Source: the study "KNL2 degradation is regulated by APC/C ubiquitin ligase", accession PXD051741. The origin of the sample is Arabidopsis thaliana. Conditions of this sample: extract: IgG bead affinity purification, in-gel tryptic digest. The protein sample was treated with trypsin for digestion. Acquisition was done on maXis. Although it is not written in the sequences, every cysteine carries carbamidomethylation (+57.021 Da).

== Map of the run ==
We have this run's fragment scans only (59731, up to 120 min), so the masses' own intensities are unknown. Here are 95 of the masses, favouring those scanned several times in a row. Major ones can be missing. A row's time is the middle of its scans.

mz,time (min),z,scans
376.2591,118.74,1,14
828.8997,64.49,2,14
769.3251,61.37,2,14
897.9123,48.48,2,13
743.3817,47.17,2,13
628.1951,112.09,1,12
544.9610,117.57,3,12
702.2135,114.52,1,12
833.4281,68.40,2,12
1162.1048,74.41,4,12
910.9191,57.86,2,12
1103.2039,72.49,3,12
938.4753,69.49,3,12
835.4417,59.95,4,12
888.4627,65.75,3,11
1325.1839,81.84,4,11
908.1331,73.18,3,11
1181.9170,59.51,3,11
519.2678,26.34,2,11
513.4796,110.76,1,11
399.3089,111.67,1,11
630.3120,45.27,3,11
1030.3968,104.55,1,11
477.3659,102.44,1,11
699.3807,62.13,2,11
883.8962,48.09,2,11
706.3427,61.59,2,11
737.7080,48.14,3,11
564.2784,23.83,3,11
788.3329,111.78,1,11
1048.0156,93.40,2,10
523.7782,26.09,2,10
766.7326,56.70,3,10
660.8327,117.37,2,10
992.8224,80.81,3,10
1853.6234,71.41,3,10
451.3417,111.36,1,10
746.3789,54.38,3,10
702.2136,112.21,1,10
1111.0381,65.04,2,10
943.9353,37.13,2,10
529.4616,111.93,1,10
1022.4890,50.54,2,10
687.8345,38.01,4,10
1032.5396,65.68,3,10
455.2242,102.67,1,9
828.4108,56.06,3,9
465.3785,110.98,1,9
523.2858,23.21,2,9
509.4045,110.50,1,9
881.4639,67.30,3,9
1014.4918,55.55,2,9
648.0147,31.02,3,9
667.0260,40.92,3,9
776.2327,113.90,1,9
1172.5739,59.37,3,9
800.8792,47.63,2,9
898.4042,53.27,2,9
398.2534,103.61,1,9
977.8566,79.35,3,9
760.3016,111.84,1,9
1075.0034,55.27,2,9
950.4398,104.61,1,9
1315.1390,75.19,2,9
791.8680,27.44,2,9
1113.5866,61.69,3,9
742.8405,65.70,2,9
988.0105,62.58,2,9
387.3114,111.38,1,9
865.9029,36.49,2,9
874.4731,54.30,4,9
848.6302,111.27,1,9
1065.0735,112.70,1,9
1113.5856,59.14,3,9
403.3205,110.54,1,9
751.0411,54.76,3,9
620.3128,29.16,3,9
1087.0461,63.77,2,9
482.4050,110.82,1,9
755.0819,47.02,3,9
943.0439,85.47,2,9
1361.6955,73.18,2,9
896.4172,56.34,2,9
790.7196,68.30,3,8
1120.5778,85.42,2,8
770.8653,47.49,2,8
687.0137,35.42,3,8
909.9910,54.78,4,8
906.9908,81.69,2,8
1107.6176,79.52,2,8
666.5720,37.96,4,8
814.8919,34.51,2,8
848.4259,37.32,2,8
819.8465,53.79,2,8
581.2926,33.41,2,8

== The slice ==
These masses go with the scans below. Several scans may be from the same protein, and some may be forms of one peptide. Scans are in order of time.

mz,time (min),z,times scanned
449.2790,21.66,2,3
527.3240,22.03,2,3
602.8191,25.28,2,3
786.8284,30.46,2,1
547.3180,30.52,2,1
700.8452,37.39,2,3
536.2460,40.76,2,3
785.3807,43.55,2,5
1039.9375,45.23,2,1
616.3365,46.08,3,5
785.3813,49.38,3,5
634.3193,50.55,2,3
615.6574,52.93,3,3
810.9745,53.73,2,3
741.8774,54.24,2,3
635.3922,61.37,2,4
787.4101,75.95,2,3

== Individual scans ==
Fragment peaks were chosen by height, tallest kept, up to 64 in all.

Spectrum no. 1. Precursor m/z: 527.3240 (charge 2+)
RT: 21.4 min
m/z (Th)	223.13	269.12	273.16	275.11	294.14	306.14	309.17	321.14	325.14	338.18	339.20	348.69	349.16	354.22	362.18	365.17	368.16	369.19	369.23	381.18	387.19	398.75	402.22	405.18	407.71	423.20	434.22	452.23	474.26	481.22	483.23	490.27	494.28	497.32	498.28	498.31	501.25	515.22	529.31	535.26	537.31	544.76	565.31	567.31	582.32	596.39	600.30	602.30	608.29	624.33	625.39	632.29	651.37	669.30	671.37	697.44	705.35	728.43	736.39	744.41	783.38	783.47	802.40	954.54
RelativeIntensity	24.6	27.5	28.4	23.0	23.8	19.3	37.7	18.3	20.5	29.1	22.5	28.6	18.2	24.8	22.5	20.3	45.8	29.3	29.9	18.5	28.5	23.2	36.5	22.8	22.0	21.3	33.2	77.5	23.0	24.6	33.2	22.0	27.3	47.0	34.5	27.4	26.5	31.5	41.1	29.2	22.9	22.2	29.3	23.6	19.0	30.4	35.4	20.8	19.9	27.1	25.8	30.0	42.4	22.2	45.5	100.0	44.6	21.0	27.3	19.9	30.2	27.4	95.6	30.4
Annotation:
| m/z | ion |
|---|---|
| 339.20 | b4-H2O |
| 369.23 | y3 |
| 398.75 | y7 2+ |
| 497.32 | y4 |
| 596.39 | y5 |
| 697.44 | y6 |
Peptide: GVTVTVKPPR, probability 90%
Source protein: Subtilisin-like protease SBT1.6 (SBT1.6, O49607)
Further peaks fit a co-eluting peptide: HLSNLQSPSQSVER (3+, m/z 527.94): b4 452.23, y4 490.27, y6 705.35, y7 802.40

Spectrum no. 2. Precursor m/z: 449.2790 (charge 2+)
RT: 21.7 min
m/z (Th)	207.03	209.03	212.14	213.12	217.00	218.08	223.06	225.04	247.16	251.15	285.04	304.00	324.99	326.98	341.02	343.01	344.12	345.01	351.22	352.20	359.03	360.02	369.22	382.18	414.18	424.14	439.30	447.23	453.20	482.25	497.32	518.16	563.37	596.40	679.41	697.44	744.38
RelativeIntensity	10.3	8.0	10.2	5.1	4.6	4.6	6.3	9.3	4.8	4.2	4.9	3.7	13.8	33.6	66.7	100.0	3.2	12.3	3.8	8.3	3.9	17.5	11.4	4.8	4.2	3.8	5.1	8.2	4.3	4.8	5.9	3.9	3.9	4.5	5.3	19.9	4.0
Against scan 1, this peptide measures about 156.09 Da lighter. The peaks in common include scan 1's y3, y4, y5 and y6.
Annotation:
| m/z | ion |
|---|---|
| 351.22 | y3-H2O |
| 352.20 | y3-NH3 |
| 369.22 | y3 |
| 497.32 | y4 |
| 596.40 | y5 |
| 697.44 | y6 |
Peptide: TVTVKPPR, probability 85%
Source protein: Subtilisin-like protease SBT1.6 (SBT1.6, O49607)

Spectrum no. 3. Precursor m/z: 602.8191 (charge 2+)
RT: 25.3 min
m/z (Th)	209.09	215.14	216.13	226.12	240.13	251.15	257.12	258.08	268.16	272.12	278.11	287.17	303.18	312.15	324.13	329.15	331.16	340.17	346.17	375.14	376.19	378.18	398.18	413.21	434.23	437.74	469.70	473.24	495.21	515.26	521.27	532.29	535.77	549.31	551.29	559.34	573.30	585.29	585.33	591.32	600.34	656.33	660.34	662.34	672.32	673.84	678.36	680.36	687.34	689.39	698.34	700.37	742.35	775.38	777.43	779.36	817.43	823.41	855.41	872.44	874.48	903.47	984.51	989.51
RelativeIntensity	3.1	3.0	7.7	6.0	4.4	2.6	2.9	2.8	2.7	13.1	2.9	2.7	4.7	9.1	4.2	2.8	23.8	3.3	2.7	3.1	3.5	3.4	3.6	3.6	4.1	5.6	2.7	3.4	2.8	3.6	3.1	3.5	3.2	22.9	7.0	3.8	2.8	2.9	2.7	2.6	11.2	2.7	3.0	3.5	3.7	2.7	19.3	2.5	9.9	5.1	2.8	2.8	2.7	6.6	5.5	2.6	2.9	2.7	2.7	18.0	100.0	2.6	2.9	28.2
Annotation:
| m/z | ion |
|---|---|
| 216.13 | b2 |
| 303.18 | y2 |
| 331.16 | b3 |
| 376.19 | int. VEF |
| 437.74 | y7 2+ |
| 473.24 | int. PVEF |
| 532.29 | y4-NH3 |
| 549.31 | y4 |
| 656.33 | b6 |
| 678.36 | y5 |
| 700.37 | int. PVEFVQ |
| 777.43 | y6 |
| 874.48 | y7 |
| 989.51 | y8 |
Peptide: SKDPVEFVQR, probability 99%
Source protein: Cullin-3A (CUL3A, Q9ZVH4) (or a close relative)

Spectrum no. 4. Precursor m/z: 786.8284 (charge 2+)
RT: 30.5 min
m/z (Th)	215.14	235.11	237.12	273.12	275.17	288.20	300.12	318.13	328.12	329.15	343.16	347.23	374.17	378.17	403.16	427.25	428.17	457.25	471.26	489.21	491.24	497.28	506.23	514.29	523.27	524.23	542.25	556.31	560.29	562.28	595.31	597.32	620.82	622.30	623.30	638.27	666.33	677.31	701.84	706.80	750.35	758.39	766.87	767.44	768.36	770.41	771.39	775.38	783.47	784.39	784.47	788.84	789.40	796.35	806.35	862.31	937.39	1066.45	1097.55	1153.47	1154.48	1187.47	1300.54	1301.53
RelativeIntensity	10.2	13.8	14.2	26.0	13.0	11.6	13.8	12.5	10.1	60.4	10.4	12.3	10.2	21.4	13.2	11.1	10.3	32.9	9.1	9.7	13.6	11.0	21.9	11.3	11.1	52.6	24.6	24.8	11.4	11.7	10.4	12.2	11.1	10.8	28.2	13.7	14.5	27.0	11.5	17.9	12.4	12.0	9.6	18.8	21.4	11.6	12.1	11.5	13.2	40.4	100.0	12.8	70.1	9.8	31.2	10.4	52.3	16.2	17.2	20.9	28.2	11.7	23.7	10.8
Annotation:
| m/z | ion |
|---|---|
| 273.12 | b3 |
| 275.17 | y3 |
| 403.16 | b4-NH3 |
| 489.21 | b5-H2O |
| 491.24 | y5 |
| 562.28 | y6 |
| 677.31 | y7 |
| 806.35 | y8 |
| 937.39 | y9 |
| 1066.45 | y10 |
| 1153.47 | y11 |
| 1154.48 | y11 iso1 |
| 1300.54 | y12 |
Peptide: SGQFSEMEDASEGAK, probability 99%
Source protein: E3 ubiquitin-protein ligase HOS1 (HOS1, Q84JU6)

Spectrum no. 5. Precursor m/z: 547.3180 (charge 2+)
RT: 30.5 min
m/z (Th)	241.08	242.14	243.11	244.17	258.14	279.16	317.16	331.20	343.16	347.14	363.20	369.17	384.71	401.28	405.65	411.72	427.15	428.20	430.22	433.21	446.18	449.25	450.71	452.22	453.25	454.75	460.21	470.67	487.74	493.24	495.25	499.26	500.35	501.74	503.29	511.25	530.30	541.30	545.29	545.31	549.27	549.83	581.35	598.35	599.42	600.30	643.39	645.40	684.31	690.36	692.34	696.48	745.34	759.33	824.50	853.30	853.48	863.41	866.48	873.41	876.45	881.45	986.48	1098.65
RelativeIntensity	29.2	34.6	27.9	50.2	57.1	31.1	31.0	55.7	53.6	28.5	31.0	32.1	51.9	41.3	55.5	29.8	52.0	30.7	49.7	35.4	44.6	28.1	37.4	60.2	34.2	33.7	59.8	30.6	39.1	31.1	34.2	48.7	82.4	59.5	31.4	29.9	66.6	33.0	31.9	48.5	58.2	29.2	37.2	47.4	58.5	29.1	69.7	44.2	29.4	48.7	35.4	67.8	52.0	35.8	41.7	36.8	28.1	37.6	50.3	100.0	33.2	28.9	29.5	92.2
Annotation: no ion series assigned
Peptide: no confident match

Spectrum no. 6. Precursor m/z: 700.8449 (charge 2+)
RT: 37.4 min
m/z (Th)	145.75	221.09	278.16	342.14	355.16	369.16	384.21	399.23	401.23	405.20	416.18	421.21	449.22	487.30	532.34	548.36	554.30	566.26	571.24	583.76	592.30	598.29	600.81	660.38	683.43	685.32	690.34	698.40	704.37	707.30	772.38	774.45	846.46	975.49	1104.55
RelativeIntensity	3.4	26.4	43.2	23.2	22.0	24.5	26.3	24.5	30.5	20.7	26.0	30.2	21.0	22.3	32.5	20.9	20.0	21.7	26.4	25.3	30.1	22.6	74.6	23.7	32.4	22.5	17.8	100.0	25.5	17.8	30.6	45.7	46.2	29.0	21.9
Annotation: no ion series assigned
Peptide: no confident match

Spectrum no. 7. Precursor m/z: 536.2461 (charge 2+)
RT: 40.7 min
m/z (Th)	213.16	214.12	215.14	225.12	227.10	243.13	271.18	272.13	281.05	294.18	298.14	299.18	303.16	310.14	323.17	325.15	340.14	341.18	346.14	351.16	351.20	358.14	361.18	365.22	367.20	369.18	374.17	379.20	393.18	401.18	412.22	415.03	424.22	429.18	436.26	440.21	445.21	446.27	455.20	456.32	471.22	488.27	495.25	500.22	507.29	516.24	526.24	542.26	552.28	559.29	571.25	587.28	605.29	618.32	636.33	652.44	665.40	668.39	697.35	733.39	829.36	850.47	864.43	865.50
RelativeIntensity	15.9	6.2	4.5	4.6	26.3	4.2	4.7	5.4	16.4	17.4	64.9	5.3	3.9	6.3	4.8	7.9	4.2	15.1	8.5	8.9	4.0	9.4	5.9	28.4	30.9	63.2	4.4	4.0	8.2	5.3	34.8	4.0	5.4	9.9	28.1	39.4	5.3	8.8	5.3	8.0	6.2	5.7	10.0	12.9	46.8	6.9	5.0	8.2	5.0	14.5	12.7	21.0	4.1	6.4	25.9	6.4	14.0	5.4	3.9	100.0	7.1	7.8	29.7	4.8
Annotation:
| m/z | ion |
|---|---|
| 215.14 | a2 |
| 243.13 | b2 |
| 393.18 | y3 |
| 829.36 | y7 |
Peptide: LEGMFTDMK, probability 90%
Source protein: Cullin-3A (CUL3A, Q9ZVH4) (or a close relative)

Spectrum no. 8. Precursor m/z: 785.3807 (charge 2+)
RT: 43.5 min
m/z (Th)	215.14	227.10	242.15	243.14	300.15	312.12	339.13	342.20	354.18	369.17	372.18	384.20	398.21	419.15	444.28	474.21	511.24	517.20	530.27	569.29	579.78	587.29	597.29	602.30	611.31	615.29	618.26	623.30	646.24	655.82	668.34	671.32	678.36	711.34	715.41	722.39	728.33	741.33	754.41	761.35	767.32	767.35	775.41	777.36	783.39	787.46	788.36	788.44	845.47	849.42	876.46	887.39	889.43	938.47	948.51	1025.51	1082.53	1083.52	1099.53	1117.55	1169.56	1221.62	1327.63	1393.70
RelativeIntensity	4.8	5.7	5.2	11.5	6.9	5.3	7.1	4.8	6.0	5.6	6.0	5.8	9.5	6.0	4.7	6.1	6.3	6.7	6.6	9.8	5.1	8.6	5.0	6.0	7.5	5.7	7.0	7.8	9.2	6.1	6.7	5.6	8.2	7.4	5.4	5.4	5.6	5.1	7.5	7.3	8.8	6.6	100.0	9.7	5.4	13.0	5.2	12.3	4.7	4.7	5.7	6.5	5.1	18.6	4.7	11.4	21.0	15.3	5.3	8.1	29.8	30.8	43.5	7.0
Annotation:
| m/z | ion |
|---|---|
| 215.14 | a2 |
| 243.14 | b2 |
| 300.15 | b3 |
| 678.36 | y5 |
| 775.41 | y6 |
| 938.47 | y7 |
| 1025.51 | y8 |
| 1082.53 | y9 |
| 1169.56 | y10 |
| 1327.63 | y12 |
Peptide: IEGTSGSYPFENLR, probability 99%
Source protein: E3 ubiquitin-protein ligase HOS1 (HOS1, Q84JU6)

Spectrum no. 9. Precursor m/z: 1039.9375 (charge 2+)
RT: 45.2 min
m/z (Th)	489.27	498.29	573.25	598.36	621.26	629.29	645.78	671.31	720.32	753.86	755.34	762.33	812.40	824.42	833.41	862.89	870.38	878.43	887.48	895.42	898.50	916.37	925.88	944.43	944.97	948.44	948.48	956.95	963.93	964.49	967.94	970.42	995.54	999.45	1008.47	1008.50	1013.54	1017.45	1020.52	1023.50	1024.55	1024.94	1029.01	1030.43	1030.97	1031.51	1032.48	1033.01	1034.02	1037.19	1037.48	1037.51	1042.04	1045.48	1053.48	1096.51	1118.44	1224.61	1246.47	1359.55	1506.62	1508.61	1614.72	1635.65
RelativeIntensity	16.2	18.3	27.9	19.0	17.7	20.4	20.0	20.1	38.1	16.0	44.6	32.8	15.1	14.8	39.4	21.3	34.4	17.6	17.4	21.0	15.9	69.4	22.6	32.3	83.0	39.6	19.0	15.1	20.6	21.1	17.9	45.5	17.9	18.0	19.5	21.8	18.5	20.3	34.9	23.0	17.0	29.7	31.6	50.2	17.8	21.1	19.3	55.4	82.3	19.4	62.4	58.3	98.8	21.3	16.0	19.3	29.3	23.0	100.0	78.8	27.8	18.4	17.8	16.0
Annotation:
| m/z | ion |
|---|---|
| 573.25 | b5 |
| 720.32 | b6 |
| 755.34 | y6 |
| 833.41 | b7 |
| 925.88 | y15 2+ |
| 944.43 | b8-H2O |
| 1246.47 | y10 |
| 1359.55 | y11 |
| 1506.62 | y12 |
Peptide: VESQEFIESCDCGDYLK, probability 90%
Source protein: Cullin-3A (CUL3A, Q9ZVH4)

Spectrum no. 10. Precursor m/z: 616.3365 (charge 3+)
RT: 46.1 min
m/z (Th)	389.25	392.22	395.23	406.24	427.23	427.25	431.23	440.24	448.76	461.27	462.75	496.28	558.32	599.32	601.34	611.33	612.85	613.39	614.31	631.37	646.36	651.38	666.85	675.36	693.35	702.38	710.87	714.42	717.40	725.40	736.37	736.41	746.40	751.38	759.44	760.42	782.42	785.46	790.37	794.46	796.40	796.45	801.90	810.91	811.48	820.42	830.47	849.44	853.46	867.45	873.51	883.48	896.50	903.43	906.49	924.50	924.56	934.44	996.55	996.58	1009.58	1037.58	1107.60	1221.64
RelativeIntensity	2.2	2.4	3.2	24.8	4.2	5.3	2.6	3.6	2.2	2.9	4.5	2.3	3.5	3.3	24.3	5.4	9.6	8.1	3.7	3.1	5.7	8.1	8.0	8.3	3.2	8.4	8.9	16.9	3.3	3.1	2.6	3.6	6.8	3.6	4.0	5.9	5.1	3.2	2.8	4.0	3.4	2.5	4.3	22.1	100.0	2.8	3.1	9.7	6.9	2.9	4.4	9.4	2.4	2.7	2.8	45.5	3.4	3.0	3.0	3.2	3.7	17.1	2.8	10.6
Annotation:
| m/z | ion |
|---|---|
| 389.25 | y3 |
| 611.33 | y11 2+ |
| 631.37 | y5 |
| 666.85 | y12-NH3 2+ |
| 675.36 | y12 2+ |
| 710.87 | y13 2+ |
| 746.40 | y14 2+ |
| 760.42 | y6 |
| 801.90 | y15-H2O 2+ |
| 810.91 | y15 2+ |
| 867.45 | y16 2+ |
| 873.51 | y7 |
| 1107.60 | y9 |
| 1221.64 | y11 |
Peptide: LIEAAQGGSFLEELNKK, probability 99%
Source protein: Cullin-3A (CUL3A, Q9ZVH4)

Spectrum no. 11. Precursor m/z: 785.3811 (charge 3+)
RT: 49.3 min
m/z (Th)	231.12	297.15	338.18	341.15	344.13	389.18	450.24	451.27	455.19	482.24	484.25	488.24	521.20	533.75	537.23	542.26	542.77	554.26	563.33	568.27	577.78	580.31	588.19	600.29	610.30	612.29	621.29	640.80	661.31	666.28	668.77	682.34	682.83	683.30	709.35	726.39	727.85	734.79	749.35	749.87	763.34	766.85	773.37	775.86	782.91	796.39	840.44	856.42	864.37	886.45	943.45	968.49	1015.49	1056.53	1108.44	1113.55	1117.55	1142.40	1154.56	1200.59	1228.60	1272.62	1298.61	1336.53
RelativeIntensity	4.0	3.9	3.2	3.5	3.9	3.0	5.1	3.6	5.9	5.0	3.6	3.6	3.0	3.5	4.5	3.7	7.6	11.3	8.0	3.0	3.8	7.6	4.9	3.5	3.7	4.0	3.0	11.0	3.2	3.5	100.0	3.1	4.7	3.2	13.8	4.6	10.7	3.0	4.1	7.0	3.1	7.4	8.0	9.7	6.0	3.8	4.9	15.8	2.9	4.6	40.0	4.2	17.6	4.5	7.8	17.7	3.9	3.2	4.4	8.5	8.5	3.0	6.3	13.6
Annotation:
| m/z | ion |
|---|---|
| 338.18 | y2 |
| 450.24 | b4 |
| 451.27 | y3 |
| 521.20 | int. YNQD |
| 533.75 | b9-NH3 2+ |
| 542.26 | b9 2+ |
| 563.33 | b5 |
| 577.78 | b10 2+ |
| 580.31 | y4 |
| 612.29 | b11-H2O 2+ |
| 621.29 | b11 2+ |
| 640.80 | b12-H2O 2+ |
| 709.35 | y5 |
| 726.39 | b6 |
| 749.35 | y13-NH3 2+ |
| 749.87 | b14 2+ |
| 840.44 | b7 |
| 856.42 | y6 |
| 943.45 | y7 |
| 968.49 | b8 |
| 1056.53 | y8 |
| 1113.55 | y9 |
| 1154.56 | b10 |
| 1200.59 | y10 |
| 1298.61 | b12 |
Peptide: AIHQIYNQDASGLSFEELYR, probability 90%
Source protein: Cullin-3A (CUL3A, Q9ZVH4)
Further peaks fit a co-eluting peptide: NPENVELYQFMGK (2+, m/z 784.88): b3 341.15, b4 455.19, y4 482.24, b5 554.26, y5 610.30, b6 683.30, y6 773.37, b7 796.39, y7 886.45, y8 1015.49, y10 1228.60

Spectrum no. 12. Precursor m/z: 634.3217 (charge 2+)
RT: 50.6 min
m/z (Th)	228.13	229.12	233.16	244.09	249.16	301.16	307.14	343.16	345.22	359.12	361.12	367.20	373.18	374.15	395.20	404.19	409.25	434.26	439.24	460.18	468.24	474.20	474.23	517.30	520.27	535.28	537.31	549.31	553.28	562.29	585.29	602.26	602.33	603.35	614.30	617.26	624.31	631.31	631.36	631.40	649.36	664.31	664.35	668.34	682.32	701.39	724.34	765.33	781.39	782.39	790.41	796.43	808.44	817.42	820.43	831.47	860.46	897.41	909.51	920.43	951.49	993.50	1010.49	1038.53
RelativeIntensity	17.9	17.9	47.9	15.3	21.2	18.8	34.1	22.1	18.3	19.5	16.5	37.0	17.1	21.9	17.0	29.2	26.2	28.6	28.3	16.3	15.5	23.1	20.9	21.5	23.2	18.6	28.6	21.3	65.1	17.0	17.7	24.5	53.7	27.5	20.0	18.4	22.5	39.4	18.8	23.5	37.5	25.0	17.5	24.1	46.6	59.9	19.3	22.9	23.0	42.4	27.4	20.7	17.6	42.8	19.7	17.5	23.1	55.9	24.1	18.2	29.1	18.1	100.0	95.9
Annotation:
| m/z | ion |
|---|---|
| 229.12 | b2 |
| 307.14 | y2 |
| 624.31 | y5 |
| 790.41 | b7 |
| 808.44 | y7 |
| 1038.53 | y9 |
Peptide: IDTEALFAVCK at M+1, probability 25%; alternatively DQDLFFQQVK, probability 20%
Source protein: SWIM-type domain-containing protein (C24_LOCUS3990, A0A5S9WQD1), if the peptide is right

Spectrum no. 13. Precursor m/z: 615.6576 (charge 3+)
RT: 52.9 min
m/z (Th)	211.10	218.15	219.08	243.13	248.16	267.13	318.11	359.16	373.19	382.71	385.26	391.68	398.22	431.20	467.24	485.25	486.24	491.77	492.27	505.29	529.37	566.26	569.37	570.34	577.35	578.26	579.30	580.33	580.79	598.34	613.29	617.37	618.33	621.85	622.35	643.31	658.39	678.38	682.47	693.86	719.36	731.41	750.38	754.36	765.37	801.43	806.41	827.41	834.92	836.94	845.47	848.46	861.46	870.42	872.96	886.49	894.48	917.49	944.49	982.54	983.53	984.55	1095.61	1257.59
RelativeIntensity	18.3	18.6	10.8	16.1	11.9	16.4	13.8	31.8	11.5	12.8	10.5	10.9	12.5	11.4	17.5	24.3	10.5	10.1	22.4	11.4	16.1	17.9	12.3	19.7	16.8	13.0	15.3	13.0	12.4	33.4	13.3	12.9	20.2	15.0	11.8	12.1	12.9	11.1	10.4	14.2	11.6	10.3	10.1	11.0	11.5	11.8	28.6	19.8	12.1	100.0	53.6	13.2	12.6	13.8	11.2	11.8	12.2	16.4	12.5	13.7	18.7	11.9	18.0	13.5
Annotation:
| m/z | ion |
|---|---|
| 218.15 | y2 |
| 359.16 | b4 |
| 398.22 | int. FLH |
| 431.20 | int. ADML |
| 491.77 | y10 2+ |
| 529.37 | y5 |
| 621.85 | y12 2+ |
| 678.38 | y13 2+ |
| 801.43 | y15 2+ |
| 836.94 | y16 2+ |
| 845.47 | y9 |
| 982.54 | y10 |
| 1095.61 | y11 |
Peptide: TAADMLFLHGGSDLVVAK, probability 99%
Source protein: E3 ubiquitin-protein ligase HOS1 (HOS1, Q84JU6)

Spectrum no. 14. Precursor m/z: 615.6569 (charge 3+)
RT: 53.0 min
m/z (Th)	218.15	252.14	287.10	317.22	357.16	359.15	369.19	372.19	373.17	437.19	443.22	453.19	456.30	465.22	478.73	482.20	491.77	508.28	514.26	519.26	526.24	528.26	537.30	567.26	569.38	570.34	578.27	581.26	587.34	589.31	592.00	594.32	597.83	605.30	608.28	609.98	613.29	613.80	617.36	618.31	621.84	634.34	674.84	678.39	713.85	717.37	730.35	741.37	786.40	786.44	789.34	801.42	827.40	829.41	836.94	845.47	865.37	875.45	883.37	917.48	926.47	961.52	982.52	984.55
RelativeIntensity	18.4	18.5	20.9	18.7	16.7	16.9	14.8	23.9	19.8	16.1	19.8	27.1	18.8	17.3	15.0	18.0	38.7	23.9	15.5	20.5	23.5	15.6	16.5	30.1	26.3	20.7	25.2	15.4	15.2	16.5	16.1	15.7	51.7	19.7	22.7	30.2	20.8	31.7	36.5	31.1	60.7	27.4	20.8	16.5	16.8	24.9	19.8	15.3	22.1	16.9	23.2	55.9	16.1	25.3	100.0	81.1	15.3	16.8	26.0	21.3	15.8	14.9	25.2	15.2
The same precursor as scan 13 and at about the same time. The peaks in common include scan 13's y2, y9, y10, y10 2+, y12 2+, y13 2+, y15 2+ and y16 2+.
Annotation:
| m/z | ion |
|---|---|
| 218.15 | y2 |
| 317.22 | y3 |
| 359.15 | b4 |
| 491.77 | y10 2+ |
| 609.98 | precursor-NH3 3+ |
| 621.84 | y12 2+ |
| 678.39 | y13 2+ |
| 801.42 | y15 2+ |
| 836.94 | y16 2+ |
| 845.47 | y9 |
| 982.52 | y10 |
Peptide: TAADMLFLHGGSDLVVAK, probability 99%
Source protein: E3 ubiquitin-protein ligase HOS1 (HOS1, Q84JU6)

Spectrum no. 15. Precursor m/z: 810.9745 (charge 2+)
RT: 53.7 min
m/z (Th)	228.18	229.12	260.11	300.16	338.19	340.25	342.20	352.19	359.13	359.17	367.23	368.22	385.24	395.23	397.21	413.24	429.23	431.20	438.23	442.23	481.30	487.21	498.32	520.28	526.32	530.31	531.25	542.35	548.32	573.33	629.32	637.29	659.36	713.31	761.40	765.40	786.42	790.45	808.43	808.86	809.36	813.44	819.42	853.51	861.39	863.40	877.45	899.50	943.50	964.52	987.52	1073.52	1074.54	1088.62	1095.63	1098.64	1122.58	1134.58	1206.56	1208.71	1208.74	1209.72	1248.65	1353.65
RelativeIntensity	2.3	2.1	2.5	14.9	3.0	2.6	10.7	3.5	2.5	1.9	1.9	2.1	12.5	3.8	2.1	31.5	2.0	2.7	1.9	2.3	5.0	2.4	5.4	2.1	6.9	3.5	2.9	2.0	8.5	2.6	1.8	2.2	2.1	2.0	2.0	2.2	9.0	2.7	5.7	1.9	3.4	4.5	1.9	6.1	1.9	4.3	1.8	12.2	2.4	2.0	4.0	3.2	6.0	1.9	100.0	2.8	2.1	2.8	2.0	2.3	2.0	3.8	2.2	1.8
Annotation:
| m/z | ion |
|---|---|
| 300.16 | b3 |
| 342.20 | int. IDI |
| 385.24 | a4 |
| 395.23 | b4-H2O |
| 413.24 | b4 |
| 526.32 | b5 |
| 530.31 | y4 |
| 548.32 | y9 2+ |
| 786.42 | y6 |
| 899.50 | y7 |
| 1095.63 | y9 |
| 1208.71 | y10 |
Peptide: AIDILPVIQQQQVR, probability 90%
Source protein: E3 ubiquitin-protein ligase HOS1 (HOS1, Q84JU6)

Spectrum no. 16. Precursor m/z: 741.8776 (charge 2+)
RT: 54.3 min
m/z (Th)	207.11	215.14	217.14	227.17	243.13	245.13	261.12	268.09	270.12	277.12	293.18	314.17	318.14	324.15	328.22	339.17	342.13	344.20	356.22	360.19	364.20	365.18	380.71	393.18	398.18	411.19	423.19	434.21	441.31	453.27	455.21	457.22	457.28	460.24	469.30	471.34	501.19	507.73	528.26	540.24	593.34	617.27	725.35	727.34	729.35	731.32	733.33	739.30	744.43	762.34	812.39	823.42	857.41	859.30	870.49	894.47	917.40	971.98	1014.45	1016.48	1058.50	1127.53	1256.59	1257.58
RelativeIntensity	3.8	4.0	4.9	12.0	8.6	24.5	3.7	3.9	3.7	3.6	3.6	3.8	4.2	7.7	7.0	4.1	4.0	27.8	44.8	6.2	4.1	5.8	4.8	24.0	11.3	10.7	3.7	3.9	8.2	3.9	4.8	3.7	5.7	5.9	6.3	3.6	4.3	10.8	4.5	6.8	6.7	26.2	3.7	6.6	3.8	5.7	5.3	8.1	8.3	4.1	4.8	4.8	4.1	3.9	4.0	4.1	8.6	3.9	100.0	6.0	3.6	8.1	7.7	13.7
Annotation:
| m/z | ion |
|---|---|
| 215.14 | int. IE-CO |
| 227.17 | b2 |
| 243.13 | int. IE |
| 328.22 | a3 |
| 342.13 | int. PDE |
| 356.22 | b3 |
| 398.18 | int. PWN |
| 441.31 | a4 |
| 453.27 | int. IELP |
| 469.30 | b4 |
| 507.73 | y8 2+ |
| 617.27 | y5 |
| 731.32 | y6 |
| 739.30 | int. PWNPDE |
| 917.40 | y7 |
| 1014.45 | y8 |
| 1127.53 | y9 |
| 1256.59 | y10 |
Peptide: IIELPWNPDEEK, probability 99%
Source protein: E3 ubiquitin-protein ligase HOS1 (HOS1, Q84JU6)

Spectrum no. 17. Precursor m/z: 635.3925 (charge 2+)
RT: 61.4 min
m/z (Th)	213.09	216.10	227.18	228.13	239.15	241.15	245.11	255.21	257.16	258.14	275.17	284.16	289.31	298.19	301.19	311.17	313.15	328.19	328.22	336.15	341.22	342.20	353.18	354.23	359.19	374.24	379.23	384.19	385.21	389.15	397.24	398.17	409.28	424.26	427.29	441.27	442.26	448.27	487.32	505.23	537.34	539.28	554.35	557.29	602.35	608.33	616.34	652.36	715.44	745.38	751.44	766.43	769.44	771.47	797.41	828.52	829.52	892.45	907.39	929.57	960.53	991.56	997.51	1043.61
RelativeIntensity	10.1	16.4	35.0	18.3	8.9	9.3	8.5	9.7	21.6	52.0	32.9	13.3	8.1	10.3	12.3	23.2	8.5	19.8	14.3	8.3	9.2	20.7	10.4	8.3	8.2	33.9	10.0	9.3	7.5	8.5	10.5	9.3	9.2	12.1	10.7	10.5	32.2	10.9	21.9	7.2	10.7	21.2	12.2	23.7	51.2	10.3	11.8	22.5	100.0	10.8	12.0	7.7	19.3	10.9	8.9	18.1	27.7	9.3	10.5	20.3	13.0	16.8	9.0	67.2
Annotation:
| m/z | ion |
|---|---|
| 227.18 | b2 |
| 228.13 | int. LN |
| 257.16 | y2-H2O |
| 258.14 | y2-NH3 |
| 275.17 | y2 |
| 328.19 | int. DLV |
| 328.22 | int. TLL |
| 341.22 | b3 |
| 342.20 | int. LLD |
| 374.24 | y3 |
| 424.26 | b4-H2O |
| 441.27 | int. LDLV |
| 442.26 | b4 |
| 487.32 | y4 |
| 537.34 | b5-H2O |
| 602.35 | y5 |
| 715.44 | y6 |
| 766.43 | b7-NH3 |
| 828.52 | y7 |
| 929.57 | y8 |
| 1043.61 | y9 |
Peptide: LLNTLLDLVQK, probability 99%
Source protein: Cullin-3A (CUL3A, Q9ZVH4)

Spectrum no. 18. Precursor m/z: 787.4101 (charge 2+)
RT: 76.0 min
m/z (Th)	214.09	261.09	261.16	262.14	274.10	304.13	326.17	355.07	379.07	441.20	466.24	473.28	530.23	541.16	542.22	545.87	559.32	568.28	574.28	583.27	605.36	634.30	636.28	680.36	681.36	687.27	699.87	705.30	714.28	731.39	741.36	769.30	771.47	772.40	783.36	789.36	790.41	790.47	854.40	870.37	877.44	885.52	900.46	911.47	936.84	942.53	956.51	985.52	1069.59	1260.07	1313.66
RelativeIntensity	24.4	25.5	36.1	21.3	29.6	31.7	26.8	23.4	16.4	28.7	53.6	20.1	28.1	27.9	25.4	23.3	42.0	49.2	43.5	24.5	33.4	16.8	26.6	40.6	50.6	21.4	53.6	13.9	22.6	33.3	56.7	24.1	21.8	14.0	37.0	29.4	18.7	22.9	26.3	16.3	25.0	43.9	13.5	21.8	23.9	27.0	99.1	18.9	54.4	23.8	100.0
Annotation:
| m/z | ion |
|---|---|
| 261.16 | b2 |
| 262.14 | y2 |
| 466.24 | y4 |
| 680.36 | y6 |
| 956.51 | y8 |
| 1069.59 | y9 |
| 1313.66 | y11 |
Peptide: FLDELYLITGFDK, probability 99%
Source protein: SWIM-type domain-containing protein (C24_LOCUS3990, A0A5S9WQD1)

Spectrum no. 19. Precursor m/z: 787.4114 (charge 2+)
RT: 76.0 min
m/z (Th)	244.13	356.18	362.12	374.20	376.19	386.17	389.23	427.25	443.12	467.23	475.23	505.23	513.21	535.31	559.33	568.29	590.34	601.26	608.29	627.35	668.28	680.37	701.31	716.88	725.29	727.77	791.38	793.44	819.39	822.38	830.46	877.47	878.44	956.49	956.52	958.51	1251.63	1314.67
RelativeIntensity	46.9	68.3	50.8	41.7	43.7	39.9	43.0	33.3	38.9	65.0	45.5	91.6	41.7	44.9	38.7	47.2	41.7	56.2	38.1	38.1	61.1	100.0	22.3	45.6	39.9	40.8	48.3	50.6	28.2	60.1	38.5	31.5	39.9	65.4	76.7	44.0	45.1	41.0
Annotation:
| m/z | ion |
|---|---|
| 244.13 | y2-H2O |
| 376.19 | b3 |
| 505.23 | b4 |
| 680.37 | y6 |
| 956.52 | y8 |
Peptide: FLDELYLITGFDK, probability 90%
Source protein: SWIM-type domain-containing protein (C24_LOCUS3990, A0A5S9WQD1)

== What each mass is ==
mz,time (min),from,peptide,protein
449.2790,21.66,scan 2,TVTVKPPR,SBT1.6
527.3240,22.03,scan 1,GVTVTVKPPR,SBT1.6
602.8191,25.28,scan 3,SKDPVEFVQR,CUL3A (or a close relative)
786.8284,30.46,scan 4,SGQFSEMEDASEGAK,HOS1
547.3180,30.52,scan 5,unlabelled,-
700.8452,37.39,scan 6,unlabelled,-
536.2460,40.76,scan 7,LEGMFTDMK,CUL3A (or a close relative)
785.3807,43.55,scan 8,IEGTSGSYPFENLR,HOS1
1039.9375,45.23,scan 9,VESQEFIESCDCGDYLK,CUL3A
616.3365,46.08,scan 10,LIEAAQGGSFLEELNKK,CUL3A
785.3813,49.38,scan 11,AIHQIYNQDASGLSFEELYR,CUL3A
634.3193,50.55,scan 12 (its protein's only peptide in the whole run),IDTEALFAVCK at M+1 (only a guess),"SWIM-type domain-containing protein (A0A5S9WQD1), if the peptide is right (rests on one peptide)"
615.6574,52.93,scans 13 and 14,TAADMLFLHGGSDLVVAK,HOS1
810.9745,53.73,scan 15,AIDILPVIQQQQVR,HOS1
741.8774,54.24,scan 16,IIELPWNPDEEK,HOS1
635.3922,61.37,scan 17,LLNTLLDLVQK,CUL3A
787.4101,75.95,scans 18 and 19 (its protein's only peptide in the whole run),FLDELYLITGFDK,SWIM-type domain-containing protein (A0A5S9WQD1) (rests on one peptide)

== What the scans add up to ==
- Scans 1 and 2: 2 peptides of Subtilisin-like protease SBT1.6 (SBT1.6, O49607). These scans cover residues 698-707 of its 764 residues.
- Scans 3, 7, 9, 10, 11 and 17: 6 peptides of Cullin-3A (CUL3A, Q9ZVH4). These scans cover residues 35-54, 86-102, 155-165, 210-226, 326-335 and 461-469 of its 732 residues. 2 of the peptides could also come from a close relative.
- Scans 4, 8, 13, 14, 15 and 16: 5 peptides of E3 ubiquitin-protein ligase HOS1 (HOS1, Q84JU6). These scans cover residues 364-395, 576-587 and 664-692 of its 927 residues.